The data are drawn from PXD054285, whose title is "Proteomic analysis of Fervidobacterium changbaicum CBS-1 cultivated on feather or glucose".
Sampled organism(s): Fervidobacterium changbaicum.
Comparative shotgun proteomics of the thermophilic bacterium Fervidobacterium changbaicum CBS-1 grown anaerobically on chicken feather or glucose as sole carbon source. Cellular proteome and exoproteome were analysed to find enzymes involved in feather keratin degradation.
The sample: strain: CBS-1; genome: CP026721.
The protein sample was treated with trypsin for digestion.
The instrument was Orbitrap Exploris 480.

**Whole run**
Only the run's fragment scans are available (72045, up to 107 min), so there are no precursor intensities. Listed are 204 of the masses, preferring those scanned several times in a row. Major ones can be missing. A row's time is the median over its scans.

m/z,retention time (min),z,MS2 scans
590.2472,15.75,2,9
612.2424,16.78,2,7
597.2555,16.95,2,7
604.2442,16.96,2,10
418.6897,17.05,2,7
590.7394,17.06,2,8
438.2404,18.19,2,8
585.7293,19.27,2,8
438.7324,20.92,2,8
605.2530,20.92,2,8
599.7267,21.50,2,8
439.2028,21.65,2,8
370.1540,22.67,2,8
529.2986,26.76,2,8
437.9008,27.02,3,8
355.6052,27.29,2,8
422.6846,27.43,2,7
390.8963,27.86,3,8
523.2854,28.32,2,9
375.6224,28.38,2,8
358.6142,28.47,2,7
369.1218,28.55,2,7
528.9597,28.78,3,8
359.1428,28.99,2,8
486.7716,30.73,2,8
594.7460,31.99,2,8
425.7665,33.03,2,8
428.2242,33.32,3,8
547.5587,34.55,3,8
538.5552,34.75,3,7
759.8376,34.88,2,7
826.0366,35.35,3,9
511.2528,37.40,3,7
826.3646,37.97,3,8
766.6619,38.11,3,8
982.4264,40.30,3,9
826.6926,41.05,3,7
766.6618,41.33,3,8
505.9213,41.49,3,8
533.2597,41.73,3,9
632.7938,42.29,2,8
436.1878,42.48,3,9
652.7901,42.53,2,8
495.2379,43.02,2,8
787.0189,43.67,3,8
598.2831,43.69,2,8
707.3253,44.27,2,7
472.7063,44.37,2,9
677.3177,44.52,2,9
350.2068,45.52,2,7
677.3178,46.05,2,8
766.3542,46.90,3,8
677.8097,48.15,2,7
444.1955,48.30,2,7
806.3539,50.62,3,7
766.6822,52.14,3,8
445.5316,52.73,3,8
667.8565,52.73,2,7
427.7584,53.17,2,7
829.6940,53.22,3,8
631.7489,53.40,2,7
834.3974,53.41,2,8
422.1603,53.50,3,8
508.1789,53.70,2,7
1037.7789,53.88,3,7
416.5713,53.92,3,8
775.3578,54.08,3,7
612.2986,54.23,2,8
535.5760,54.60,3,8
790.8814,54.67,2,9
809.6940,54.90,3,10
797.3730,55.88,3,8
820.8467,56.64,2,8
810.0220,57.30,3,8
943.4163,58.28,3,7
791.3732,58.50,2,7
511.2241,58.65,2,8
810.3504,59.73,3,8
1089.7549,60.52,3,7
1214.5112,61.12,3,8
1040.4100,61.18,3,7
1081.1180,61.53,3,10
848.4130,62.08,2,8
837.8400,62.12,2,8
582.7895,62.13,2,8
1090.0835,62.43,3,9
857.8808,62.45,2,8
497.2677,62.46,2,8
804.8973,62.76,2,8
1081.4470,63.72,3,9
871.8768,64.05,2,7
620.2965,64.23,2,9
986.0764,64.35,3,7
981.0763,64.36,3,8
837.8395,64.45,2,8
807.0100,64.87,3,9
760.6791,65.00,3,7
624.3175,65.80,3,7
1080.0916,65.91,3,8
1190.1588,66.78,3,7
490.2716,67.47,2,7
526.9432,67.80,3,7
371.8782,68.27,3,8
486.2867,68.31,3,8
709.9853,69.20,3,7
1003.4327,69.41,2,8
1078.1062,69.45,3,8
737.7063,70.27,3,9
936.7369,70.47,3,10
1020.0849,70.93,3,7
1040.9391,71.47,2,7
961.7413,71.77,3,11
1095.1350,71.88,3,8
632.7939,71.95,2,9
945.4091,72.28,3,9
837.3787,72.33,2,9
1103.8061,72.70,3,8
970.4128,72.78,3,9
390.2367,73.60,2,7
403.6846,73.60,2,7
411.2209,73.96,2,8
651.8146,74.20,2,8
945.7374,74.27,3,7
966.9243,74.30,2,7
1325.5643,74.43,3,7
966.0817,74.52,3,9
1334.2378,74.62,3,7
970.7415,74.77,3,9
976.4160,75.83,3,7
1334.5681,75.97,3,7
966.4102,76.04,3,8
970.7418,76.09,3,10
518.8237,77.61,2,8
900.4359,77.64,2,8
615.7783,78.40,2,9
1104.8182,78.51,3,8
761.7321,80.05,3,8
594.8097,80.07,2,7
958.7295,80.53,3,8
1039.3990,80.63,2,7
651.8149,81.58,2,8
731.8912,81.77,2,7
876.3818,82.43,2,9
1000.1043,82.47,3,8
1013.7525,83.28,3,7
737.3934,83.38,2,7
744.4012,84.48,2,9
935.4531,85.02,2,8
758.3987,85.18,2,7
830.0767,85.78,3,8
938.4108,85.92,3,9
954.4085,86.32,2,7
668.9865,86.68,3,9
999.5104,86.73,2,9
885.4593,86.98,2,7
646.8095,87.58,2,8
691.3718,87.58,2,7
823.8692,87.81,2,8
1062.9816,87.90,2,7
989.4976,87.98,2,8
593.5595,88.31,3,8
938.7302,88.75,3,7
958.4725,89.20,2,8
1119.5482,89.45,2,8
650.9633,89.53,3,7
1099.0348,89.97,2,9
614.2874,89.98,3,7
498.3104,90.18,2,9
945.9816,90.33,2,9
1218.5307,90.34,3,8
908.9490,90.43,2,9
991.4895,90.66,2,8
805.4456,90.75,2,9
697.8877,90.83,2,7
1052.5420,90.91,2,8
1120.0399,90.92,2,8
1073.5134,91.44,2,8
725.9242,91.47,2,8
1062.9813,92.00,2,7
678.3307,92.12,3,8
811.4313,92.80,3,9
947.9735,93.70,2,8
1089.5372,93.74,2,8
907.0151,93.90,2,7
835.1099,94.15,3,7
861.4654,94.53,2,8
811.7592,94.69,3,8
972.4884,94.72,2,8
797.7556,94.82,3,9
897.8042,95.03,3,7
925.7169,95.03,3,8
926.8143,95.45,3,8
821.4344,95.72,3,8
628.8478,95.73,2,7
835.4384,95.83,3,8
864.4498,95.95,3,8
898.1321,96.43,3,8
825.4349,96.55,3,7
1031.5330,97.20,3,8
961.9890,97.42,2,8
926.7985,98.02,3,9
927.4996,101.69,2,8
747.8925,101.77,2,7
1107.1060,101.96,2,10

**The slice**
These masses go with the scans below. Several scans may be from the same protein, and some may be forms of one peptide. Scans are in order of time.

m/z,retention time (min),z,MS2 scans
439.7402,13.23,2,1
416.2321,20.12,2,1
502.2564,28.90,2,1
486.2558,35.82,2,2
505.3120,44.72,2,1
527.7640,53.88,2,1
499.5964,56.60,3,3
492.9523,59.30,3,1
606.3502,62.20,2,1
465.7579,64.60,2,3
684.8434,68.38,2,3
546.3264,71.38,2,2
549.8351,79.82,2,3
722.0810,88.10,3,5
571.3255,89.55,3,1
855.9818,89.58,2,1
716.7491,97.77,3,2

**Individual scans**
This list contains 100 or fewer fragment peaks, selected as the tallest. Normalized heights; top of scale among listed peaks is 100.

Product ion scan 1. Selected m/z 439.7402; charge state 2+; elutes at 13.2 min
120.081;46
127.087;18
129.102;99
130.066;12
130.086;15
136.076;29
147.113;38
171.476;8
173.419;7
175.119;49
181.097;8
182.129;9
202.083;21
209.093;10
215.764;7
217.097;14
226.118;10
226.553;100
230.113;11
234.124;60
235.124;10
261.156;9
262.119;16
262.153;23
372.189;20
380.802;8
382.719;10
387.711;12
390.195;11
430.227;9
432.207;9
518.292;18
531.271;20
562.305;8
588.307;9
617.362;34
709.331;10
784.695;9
Fragment matches: 120.08 immonium F, 129.10 y1-H2O, 130.09 y1-NH3, 147.11 y1, 234.12 a2, 261.16 y2, 262.12 b2, 372.19 y3-H2O, 382.72 y6++, 390.20 y3, 518.29 y4, 617.36 y5
Proposed peptide: NFVKENK, 0.99

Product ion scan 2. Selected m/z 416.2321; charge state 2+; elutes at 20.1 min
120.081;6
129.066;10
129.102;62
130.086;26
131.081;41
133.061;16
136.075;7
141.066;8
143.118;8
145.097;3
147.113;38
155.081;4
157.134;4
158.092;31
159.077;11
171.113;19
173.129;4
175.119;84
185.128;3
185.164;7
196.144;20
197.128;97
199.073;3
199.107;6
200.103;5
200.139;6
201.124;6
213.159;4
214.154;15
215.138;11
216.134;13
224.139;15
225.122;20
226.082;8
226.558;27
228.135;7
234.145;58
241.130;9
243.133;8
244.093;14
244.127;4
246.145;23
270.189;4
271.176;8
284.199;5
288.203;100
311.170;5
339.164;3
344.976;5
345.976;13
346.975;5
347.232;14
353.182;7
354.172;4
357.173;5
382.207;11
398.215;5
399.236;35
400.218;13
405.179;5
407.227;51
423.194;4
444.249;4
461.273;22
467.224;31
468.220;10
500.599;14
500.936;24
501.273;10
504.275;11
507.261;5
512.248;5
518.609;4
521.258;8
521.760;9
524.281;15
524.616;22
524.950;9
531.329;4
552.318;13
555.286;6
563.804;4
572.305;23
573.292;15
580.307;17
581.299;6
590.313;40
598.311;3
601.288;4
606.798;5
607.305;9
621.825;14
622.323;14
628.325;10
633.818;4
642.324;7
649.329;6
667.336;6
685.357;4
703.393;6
Fragment matches: 129.10 y1-H2O, 130.09 y1-NH3, 147.11 y1, 214.15 a2, 216.13 y2-H2O, 224.14 b2-H2O, 225.12 b2-NH3, 234.15 y2, 347.23 y3, 353.18 b3-H2O, 354.17 b3-NH3, 407.23 precursor-H2O++, 444.25 y4-NH3, 461.27 y4, 467.22 b4-H2O, 572.31 y5-H2O, 573.29 y5-NH3, 580.31 b5-H2O, 581.30 b5-NH3, 590.31 y5, 598.31 b5, 667.34 b6-H2O, 685.36 b6, 703.39 y6
Proposed peptide: QLENLSK, 0.99

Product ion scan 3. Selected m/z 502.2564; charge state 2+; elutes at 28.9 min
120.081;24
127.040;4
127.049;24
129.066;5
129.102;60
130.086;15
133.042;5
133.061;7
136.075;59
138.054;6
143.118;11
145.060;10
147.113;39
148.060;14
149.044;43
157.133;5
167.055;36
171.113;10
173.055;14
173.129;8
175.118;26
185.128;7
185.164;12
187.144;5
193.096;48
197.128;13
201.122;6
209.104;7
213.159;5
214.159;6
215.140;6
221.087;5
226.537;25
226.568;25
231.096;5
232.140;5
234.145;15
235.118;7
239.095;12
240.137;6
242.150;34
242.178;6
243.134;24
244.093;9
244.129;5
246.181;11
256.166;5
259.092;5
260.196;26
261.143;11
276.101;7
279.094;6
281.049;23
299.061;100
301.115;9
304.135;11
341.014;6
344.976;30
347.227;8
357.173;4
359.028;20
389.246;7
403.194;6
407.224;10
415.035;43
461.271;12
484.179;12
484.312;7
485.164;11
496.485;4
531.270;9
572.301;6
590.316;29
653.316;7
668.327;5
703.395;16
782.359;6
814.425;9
Relative to scan 2, this peptide measures about 172.05 Da heavier. The peaks in common include that scan's y1, y2, y3, y4, y5 and y6.
Fragment matches: 129.10 y1-H2O, 130.09 y1-NH3, 145.06 a2, 147.11 y1, 173.06 b2, 234.15 y2, 301.12 b3, 347.23 y3, 407.22 y7-H2O++, 461.27 y4, 572.30 y5-H2O, 590.32 y5, 703.40 y6, 814.43 y7-NH3
Proposed peptide: GDQLENLSK, 0.99

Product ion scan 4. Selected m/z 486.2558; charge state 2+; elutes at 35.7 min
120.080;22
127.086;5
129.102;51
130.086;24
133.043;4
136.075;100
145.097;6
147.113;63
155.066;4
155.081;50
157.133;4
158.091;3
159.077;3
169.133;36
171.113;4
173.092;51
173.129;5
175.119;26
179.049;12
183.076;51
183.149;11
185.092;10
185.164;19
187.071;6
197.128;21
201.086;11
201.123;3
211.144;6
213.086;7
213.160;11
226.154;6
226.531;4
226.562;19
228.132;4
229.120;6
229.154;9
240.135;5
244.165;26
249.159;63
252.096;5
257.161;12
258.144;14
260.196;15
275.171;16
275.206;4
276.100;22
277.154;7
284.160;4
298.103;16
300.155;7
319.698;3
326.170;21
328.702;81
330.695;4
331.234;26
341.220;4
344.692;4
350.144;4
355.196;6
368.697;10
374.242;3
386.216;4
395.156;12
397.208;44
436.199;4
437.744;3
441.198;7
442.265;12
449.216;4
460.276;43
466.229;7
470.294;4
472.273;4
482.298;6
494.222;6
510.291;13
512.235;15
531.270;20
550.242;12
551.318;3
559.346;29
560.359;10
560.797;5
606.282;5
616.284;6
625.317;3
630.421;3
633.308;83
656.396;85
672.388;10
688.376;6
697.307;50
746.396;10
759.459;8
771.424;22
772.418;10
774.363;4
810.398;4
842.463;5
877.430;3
Fragment matches: 129.10 y1-H2O, 130.09 y1-NH3, 147.11 y1, 173.09 a2, 183.08 b2-H2O, 201.09 b2, 260.20 y2, 298.10 b3-H2O, 300.16 int. VEA, 319.70 y6-H2O++, 326.17 int. PVE, 328.70 y6++, 331.23 y3, 386.22 y7++, 395.16 b4-H2O, 397.21 int. PVEA, 441.20 int. DPVE, 442.27 y4-H2O, 460.28 y4, 494.22 b5-H2O, 510.29 int. PVEAI, 512.24 b5, 559.35 y5, 656.40 y6, 771.42 y7, 842.46 y8
Proposed peptide: EADPVEAIK, 0.99

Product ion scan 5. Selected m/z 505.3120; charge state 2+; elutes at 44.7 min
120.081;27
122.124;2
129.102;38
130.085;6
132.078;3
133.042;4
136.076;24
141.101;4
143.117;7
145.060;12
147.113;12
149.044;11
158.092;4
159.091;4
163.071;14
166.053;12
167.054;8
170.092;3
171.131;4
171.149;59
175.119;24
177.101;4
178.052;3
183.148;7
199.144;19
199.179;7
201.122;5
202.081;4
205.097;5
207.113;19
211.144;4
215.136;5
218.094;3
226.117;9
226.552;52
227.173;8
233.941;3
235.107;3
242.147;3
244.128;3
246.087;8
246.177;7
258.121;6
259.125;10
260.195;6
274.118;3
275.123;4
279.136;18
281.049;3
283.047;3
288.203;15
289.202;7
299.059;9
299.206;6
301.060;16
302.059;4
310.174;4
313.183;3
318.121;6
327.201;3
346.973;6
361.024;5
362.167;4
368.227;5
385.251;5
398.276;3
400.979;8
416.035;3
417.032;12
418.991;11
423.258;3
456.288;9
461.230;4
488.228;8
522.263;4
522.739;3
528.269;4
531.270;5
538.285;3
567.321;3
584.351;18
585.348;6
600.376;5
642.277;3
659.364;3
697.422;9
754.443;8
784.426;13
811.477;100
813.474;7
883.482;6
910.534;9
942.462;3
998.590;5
Fragment matches: 158.09 y1-NH3, 171.15 a2, 175.12 y1, 199.14 b2, 288.20 y2, 313.18 b4, 327.20 int. VGGI, 368.23 y3-NH3, 385.25 y3, 456.29 y4, 567.32 y5-NH3, 584.35 y5, 697.42 y6, 754.44 y7, 811.48 y8, 910.53 y9
Proposed peptide: VVGGIQAPIR, 0.99

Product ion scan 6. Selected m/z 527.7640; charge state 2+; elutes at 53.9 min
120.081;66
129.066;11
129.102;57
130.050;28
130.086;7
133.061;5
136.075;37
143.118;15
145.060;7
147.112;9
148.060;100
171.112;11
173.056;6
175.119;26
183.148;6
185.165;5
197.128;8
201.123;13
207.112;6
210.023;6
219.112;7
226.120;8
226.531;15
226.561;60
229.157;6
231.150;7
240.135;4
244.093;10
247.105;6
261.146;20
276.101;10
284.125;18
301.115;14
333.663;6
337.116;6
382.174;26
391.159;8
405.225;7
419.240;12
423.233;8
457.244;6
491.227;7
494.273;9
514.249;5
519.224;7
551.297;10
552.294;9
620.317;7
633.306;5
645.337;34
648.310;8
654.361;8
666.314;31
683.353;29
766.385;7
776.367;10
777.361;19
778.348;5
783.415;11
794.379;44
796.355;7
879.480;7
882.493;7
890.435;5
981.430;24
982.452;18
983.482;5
Fragment matches: 120.08 immonium F, 130.05 y1-H2O, 148.06 y1, 244.09 int. AGD, 261.15 y2, 301.12 int. GDQ, 333.66 b6++, 391.16 int. FAGD, 405.23 b3-H2O, 423.23 b3, 494.27 b4, 551.30 b5, 648.31 b6-H2O, 666.31 b6, 766.39 a7, 776.37 b7-H2O, 777.36 b7-NH3, 794.38 b7, 890.44 b8-NH3
Proposed peptide: KFFAGDQLE, 0.99

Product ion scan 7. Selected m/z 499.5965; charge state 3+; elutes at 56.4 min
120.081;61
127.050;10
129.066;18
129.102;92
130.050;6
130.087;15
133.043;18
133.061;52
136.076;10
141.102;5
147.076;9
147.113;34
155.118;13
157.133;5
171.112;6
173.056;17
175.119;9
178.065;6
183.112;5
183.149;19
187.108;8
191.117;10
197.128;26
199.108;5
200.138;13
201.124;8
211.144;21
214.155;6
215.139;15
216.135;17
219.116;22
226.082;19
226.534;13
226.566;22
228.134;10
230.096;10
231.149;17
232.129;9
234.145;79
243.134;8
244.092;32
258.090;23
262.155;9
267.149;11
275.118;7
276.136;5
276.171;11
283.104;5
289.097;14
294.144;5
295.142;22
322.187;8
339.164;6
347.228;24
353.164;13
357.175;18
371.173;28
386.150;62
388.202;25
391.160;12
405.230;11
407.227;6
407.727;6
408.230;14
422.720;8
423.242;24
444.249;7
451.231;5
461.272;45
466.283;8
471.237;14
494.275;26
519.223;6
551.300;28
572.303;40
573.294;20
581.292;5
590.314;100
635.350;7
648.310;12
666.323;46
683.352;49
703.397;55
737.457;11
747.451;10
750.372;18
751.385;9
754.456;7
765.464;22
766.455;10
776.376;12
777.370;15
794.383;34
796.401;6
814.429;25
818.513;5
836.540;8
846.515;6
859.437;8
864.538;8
Relative to scan 6, the neutral mass is about 442.25 Da heavier. The peaks in common include scan 6's b3, b4, b5, b6 and b7. Moved by the same mass: scan 6's y1 to 590.31 (y5 here), y2 to 703.40 (y6 here).
Fragment matches: 120.08 immonium F, 129.07 int. AG, 129.10 y1-H2O, 130.09 y1-NH3, 147.11 y1, 173.06 int. GD, 183.11 int. LS-H2O, 200.14 int. NL-CO, 201.12 int. LS, 215.14 int. LE-CO, 216.14 y2-H2O, 228.13 int. NL, 234.15 y2, 243.13 int. LE, 244.09 int. DQ, 267.15 b5-H2O++, 276.14 int. FAG, 276.17 b2, 295.14 int. FF, 347.23 y3, 357.18 int. DQL, 391.16 int. FAGD, 405.23 b3-H2O, 407.23 y7-H2O++, 407.73 y7-H2O++ iso1, 423.24 b3, 444.25 y4-NH3, 461.27 y4, 466.28 a4, 494.28 b4, 551.30 b5, 572.30 y5-H2O, 590.31 y5, 648.31 b6-H2O, 666.32 b6, 703.40 y6, 776.38 b7-H2O, 794.38 b7, 814.43 y7-NH3
Proposed peptide: KFFAGDQLENLSK, 0.99

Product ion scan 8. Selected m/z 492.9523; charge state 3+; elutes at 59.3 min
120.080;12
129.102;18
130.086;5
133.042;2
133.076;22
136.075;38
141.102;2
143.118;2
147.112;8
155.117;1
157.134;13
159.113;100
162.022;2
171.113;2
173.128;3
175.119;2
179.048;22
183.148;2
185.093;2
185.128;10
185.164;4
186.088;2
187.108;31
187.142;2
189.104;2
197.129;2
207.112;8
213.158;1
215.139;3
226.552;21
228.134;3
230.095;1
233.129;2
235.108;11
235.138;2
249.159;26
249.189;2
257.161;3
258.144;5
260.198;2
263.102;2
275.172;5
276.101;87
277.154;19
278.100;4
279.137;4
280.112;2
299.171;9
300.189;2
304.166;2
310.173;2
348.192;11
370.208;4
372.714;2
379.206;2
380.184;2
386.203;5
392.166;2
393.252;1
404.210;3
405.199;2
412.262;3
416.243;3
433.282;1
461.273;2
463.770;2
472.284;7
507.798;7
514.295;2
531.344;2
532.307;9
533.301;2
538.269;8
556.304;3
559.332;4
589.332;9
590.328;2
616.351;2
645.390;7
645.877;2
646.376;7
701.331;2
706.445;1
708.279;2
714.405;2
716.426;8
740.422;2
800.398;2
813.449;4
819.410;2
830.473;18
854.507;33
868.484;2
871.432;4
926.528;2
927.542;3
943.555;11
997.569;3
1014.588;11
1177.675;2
Fragment matches: 129.10 y1-H2O, 130.09 y1-NH3, 136.08 immonium Y, 147.11 y1, 159.11 a2, 187.11 b2, 257.16 y2-H2O, 258.14 y2-NH3, 275.17 y2, 299.17 int. ALN, 300.19 b3, 348.19 int. LYA, 370.21 int. ALNA, 386.20 y3-H2O, 404.21 y3, 461.27 int. LYAL, 463.77 y8-NH3++, 472.28 y8++, 507.80 y9++, 514.30 y4-H2O, 532.31 y4, 589.33 y10++, 645.39 y5, 645.88 y11++, 716.43 y6, 813.45 y7-NH3, 830.47 y7, 926.53 y8-NH3, 927.54 b9-H2O, 943.56 y8, 997.57 y9-NH3, 1014.59 y9, 1177.68 y10
Proposed peptide: SVLYALNAIKEQK, 0.99

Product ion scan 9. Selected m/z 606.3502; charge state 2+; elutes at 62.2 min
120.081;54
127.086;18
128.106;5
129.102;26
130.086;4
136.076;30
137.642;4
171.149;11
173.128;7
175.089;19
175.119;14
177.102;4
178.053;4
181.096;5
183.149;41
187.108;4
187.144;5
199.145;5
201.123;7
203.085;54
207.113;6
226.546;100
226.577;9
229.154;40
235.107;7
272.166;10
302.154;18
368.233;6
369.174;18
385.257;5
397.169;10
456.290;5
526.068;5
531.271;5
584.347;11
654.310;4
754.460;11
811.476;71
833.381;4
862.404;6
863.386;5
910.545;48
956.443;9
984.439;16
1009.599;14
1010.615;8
Compared with scan 5, the neutral mass is about 202.08 Da heavier. Recurring here: scan 5's y1, y3, y4, y5, y7, y8 and y9.
Fragment matches: 175.09 a2, 175.12 y1, 203.09 b2, 302.15 b3, 368.23 y3-NH3, 385.26 y3, 456.29 y4, 584.35 y5, 754.46 y7, 811.48 y8, 910.55 y9, 1009.60 y10
Proposed peptide: AMVVGGIQAPIR, 0.99

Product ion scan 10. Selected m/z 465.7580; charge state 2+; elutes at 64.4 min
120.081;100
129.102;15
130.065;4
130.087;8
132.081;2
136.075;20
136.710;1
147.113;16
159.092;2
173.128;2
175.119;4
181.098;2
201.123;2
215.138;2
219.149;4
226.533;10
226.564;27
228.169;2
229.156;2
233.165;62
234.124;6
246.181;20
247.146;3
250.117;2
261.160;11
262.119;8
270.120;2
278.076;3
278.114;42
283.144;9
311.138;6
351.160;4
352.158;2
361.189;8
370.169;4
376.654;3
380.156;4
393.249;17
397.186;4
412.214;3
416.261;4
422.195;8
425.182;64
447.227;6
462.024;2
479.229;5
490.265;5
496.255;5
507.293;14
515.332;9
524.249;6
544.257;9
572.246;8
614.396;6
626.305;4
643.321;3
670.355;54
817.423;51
Fragment matches: 120.08 immonium F, 129.10 y1-H2O, 130.09 y1-NH3, 136.08 immonium Y, 147.11 y1, 219.15 int. FV-CO, 228.17 y2-H2O, 229.16 y2-NH3, 233.17 a2, 234.12 int. NF-CO, 246.18 y2, 247.15 int. FV, 250.12 int. YN-CO, 261.16 b2, 262.12 int. NF, 278.11 int. YN, 283.14 int. FY-CO, 311.14 int. FY, 361.19 int. NFV, 393.25 y3, 425.18 int. FYN, 490.27 y4-NH3, 507.29 y4, 524.25 int. YNFV, 670.36 y5, 817.42 y6
Proposed peptide: IFYNFVK, 0.99

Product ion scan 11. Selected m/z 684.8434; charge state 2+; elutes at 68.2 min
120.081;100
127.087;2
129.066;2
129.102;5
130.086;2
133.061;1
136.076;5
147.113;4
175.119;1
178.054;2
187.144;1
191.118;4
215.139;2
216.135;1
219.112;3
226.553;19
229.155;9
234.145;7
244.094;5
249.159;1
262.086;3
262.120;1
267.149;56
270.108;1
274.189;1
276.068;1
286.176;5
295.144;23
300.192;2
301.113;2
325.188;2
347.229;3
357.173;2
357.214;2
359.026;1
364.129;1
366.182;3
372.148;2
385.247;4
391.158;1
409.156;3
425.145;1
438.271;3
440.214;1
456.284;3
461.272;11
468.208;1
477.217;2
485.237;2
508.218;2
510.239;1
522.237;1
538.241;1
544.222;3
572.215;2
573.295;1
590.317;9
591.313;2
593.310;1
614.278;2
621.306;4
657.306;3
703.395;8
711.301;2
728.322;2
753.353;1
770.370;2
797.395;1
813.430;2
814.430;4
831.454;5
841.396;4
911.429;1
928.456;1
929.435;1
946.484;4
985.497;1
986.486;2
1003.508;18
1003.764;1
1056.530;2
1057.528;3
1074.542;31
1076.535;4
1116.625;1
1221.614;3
Compared with scan 7, this peptide measures about 128.10 Da lighter. The peaks in common include scan 7's y1, y2, y3, y4, y5 and y6. Moved by the same mass: that scan's b3 to 295.14 (b2 here), b4 to 366.18 (b3 here).
Fragment matches: 120.08 immonium F, 129.07 int. AG, 129.10 y1-H2O, 130.09 y1-NH3, 147.11 y1, 191.12 int. FA-CO, 216.14 y2-H2O, 219.11 int. FA, 234.15 y2, 244.09 int. DQ, 267.15 a2, 295.14 b2, 301.11 int. GDQ, 347.23 y3, 366.18 b3, 461.27 y4, 485.24 int. QLEN, 573.30 y5-NH3, 590.32 y5, 703.40 y6, 814.43 y7-NH3, 831.45 y7, 946.48 y8, 985.50 y9-H2O, 986.49 y9-NH3, 1003.51 y9, 1056.53 y10-H2O, 1074.54 y10, 1221.61 y11
Proposed peptide: FFAGDQLENLSK, 0.99

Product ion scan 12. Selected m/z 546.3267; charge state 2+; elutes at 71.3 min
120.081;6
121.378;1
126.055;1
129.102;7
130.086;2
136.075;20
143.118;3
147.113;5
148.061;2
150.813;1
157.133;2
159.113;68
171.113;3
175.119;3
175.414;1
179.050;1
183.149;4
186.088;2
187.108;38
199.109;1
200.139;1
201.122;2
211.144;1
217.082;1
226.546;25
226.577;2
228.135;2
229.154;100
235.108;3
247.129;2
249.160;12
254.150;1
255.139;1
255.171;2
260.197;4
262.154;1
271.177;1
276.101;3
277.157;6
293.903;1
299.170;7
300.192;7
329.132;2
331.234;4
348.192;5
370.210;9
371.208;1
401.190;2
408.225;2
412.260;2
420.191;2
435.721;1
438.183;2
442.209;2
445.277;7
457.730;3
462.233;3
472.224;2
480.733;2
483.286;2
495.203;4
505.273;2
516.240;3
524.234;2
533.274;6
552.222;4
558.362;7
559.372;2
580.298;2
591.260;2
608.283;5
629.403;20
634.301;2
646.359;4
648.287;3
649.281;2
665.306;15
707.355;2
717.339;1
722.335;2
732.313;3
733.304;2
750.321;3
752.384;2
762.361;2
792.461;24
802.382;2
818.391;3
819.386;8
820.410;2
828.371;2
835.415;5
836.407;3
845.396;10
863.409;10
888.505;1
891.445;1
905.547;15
Relative to scan 8, this peptide measures about 385.20 Da lighter. Shared peaks include that scan's b2, b3 and y1. Shifted by that mass: that scan's y5 to 260.20 (y2 here), y6 to 331.23 (y3 here), y7 to 445.28 (y4 here), y8 to 558.36 (y5 here), y9 to 629.40 (y6 here).
Fragment matches: 129.10 y1-H2O, 130.09 y1-NH3, 136.08 immonium Y, 147.11 y1, 159.11 a2, 187.11 b2, 260.20 y2, 299.17 int. ALN, 300.19 b3, 331.23 y3, 348.19 int. LYA, 370.21 int. ALNA, 445.28 y4, 462.23 int. YALN, 558.36 y5, 629.40 y6, 792.46 y7, 905.55 y8
Proposed peptide: SVLYALNAIK, 0.99

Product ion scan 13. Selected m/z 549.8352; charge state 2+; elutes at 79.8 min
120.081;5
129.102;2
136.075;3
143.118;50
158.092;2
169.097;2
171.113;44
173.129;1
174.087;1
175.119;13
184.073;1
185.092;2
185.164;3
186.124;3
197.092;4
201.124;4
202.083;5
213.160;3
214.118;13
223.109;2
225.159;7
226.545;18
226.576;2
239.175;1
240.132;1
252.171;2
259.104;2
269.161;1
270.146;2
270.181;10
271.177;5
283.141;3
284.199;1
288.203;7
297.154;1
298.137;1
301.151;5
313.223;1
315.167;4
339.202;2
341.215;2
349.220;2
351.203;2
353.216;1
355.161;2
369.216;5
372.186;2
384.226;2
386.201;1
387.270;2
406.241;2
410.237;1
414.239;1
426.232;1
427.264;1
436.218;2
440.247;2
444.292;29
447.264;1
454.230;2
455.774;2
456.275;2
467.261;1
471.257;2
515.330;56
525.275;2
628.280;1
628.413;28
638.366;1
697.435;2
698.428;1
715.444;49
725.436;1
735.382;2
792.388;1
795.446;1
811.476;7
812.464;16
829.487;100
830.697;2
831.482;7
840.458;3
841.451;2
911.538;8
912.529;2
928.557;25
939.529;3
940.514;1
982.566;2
Fragment matches: 143.12 a2, 158.09 y1-NH3, 171.11 b2, 173.13 int. SL-CO, 174.09 int. NS-CO, 175.12 y1, 184.07 int. NS-H2O, 185.16 int. LV-CO, 186.12 int. VN-CO, 201.12 int. SL, 202.08 int. NS, 213.16 int. LV, 214.12 int. VN, 252.17 b3-H2O, 270.18 b3, 271.18 y2-NH3, 283.14 int. VNS-H2O, 288.20 y2, 297.15 int. NSL-H2O, 301.15 int. VNS, 315.17 int. NSL, 341.22 int. LAGV, 349.22 y7-H2O++, 384.23 b4, 386.20 int. NSLA, 387.27 y3, 406.24 y8-H2O++, 427.26 y4-NH3, 444.29 y4, 454.23 b5-NH3, 455.77 y9-H2O++, 456.28 y9-H2O++ iso1, 471.26 b5, 515.33 y5, 628.41 y6, 697.44 y7-H2O, 715.44 y7, 812.46 y8-NH3, 829.49 y8, 911.54 y9-NH3, 928.56 y9
Proposed peptide: GLVNSLAGVLR, 0.99

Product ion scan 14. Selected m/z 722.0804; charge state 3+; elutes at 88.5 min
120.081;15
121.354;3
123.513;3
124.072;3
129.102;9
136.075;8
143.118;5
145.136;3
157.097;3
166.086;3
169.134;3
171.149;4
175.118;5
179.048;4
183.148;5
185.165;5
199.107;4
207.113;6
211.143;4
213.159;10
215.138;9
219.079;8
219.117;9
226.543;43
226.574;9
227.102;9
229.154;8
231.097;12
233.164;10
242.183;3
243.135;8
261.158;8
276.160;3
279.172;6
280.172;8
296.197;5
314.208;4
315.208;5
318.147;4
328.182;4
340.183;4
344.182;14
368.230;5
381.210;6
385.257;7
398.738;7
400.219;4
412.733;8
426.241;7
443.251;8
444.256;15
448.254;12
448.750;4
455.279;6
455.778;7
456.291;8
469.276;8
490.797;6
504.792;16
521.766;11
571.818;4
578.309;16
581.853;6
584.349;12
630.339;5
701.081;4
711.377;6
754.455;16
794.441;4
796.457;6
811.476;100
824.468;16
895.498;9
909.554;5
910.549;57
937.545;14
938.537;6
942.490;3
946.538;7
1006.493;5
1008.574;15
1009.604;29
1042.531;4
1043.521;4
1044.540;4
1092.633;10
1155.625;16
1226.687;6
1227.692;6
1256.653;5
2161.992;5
Relative to scan 9, the neutral mass is about 952.53 Da heavier. The peaks in common include that scan's y1, y3, y4, y5, y7, y8, y9 and y10. Moved by the same mass: that scan's b2 to 1155.63 (b10 here).
Fragment matches: 129.10 int. VG-CO, 157.10 int. VG, 175.12 y1, 183.15 a2, 211.14 b2, 219.08 int. AM(+15.99), 318.15 int. AM(+15.99)V, 368.23 y3-NH3, 385.26 y3, 412.73 b7++, 455.78 y9++, 456.29 y4, 469.28 b8++, 504.79 b9++, 578.31 b10++, 584.35 y5, 711.38 b6, 754.46 y7, 794.44 y8-NH3, 811.48 y8, 824.47 b7, 909.55 a8, 910.55 y9, 937.55 b8, 1008.57 b9, 1009.60 y10, 1155.63 b10, 1227.69 y12
Proposed peptide: LPSREQLLAM(+15.99)VVGGIQAPIR, 0.99

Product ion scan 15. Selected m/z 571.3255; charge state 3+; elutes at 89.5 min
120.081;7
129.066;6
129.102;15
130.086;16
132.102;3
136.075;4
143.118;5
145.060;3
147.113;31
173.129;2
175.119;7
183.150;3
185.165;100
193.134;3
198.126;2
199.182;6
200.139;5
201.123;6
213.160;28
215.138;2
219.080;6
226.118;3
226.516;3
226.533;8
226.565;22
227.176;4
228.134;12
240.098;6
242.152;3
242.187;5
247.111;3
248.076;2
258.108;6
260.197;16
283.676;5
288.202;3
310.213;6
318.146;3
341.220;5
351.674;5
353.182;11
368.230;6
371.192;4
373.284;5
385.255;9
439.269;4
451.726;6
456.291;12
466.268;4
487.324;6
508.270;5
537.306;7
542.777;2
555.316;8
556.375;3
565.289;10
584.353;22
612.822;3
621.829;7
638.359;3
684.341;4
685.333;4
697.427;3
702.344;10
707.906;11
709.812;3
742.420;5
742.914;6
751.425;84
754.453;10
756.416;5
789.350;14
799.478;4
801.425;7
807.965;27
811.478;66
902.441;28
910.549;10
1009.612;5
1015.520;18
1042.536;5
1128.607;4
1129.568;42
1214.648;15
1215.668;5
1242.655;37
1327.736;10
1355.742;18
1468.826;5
Fragment matches: 175.12 y1, 193.13 y3++, 228.13 int. GGI, 240.10 b2-H2O, 258.11 b2, 288.20 y2, 318.15 int. AM(+15.99)V, 353.18 b3-H2O, 368.23 y3-NH3, 371.19 b3, 385.26 y3, 439.27 y4-NH3, 456.29 y4, 466.27 b4-H2O, 537.31 b5-H2O, 555.32 b5, 584.35 y5, 684.34 b6-H2O, 685.33 b6-NH3, 697.43 y6, 702.34 b6, 754.45 y7, 801.43 b7, 811.48 y8, 910.55 y9, 1009.61 y10
Proposed peptide: EQLLAM(+15.99)VVGGIQAPIR as its M+1 isotope, 0.99

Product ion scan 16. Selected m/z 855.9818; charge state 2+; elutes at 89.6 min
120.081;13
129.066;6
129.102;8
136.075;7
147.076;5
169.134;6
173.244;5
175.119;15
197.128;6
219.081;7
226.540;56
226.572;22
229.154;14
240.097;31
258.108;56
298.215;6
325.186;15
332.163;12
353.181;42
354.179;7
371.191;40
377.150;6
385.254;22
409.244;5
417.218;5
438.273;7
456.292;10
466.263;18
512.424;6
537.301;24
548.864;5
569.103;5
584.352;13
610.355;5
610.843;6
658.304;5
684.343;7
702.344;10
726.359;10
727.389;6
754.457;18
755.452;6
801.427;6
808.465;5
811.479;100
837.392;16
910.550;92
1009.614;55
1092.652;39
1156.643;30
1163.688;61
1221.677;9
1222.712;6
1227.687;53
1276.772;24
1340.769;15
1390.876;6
Relative to scan 14, this peptide measures about 453.27 Da lighter. Recurring here: that scan's y3, y4, y5, y7, y8, y9, y10 and y12. Shifted by that mass: scan 14's b6 to 258.11 (b2 here), b7 to 371.19 (b3 here), b10 to 702.34 (b6 here).
Fragment matches: 175.12 y1, 219.08 int. AM(+15.99), 240.10 b2-H2O, 258.11 b2, 332.16 int. LAM(+15.99), 353.18 b3-H2O, 371.19 b3, 385.25 y3, 417.22 int. AM(+15.99)VV, 456.29 y4, 466.26 b4-H2O, 537.30 b5-H2O, 584.35 y5, 684.34 b6-H2O, 702.34 b6, 754.46 y7, 811.48 y8, 910.55 y9, 1009.61 y10, 1092.65 y11-CH4SO, 1156.64 y11, 1163.69 y12-CH4SO, 1227.69 y12, 1276.77 y13-CH4SO, 1340.77 y13
Proposed peptide: EQLLAM(+15.99)VVGGIQAPIR, 0.99

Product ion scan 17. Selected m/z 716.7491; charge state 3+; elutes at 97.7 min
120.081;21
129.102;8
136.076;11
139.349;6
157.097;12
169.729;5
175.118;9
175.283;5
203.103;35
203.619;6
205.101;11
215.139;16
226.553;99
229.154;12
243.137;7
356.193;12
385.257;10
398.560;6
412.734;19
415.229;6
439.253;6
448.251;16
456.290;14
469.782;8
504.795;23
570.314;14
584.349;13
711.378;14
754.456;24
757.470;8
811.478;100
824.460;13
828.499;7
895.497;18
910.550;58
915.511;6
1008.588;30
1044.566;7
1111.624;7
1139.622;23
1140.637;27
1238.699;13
Compared with scan 14, this peptide measures about 15.99 Da lighter. The peaks in common include that scan's b9++, y1, y3, y4, y5, y7, y8 and y9. Moved by the same mass, divided by the ion's charge: that scan's b10 to 1139.62, b10++ to 570.31.
Fragment matches: 129.10 int. VG-CO, 157.10 int. VG, 175.12 y1, 356.19 b6++, 385.26 y3, 412.73 b7++, 456.29 y4, 504.80 b9++, 570.31 b10++, 584.35 y5, 711.38 b6, 754.46 y7, 811.48 y8, 824.46 b7, 910.55 y9, 1008.59 b9, 1111.62 a10, 1139.62 b10, 1238.70 b11
Proposed peptide: LPSREQLLAMVVGGIQAPIR, 0.90 or LPSREQLALMVVGGIQAPIR, 0.10
The peaks leave doubt about the order of one residue pair.

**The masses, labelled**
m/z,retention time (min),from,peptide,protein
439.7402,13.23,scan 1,NFVKENK,rplJ
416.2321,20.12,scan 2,QLENLSK,rplJ
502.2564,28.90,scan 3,GDQLENLSK,rplJ
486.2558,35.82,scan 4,EADPVEAIK,rplJ
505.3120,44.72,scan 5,VVGGIQAPIR,rplJ
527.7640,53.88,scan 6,KFFAGDQLE,rplJ
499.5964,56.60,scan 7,KFFAGDQLENLSK,rplJ
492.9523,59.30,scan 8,SVLYALNAIKEQK,rplJ
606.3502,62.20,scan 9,AMVVGGIQAPIR,rplJ
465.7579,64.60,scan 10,IFYNFVK,rplJ
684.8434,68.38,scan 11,FFAGDQLENLSK,rplJ
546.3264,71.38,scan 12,SVLYALNAIK,rplJ
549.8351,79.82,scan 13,GLVNSLAGVLR,rplJ
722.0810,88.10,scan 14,LPSREQLLAM(+15.99)VVGGIQAPIR,rplJ
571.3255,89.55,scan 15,EQLLAM(+15.99)VVGGIQAPIR as its M+1 isotope,rplJ
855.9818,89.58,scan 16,EQLLAM(+15.99)VVGGIQAPIR,rplJ
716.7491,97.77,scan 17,LPSREQLLAMVVGGIQAPIR,rplJ

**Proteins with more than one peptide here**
- Scans 1, 2, 3, 4, 5, 6, 7, 8, 9, 10, 11, 12, 13, 14, 15, 16 and 17: 15 peptides of Large ribosomal subunit protein uL10 (rplJ, A0ABX5QU46). These scans cover residues 92-110 and 123-179 of its 182 residues.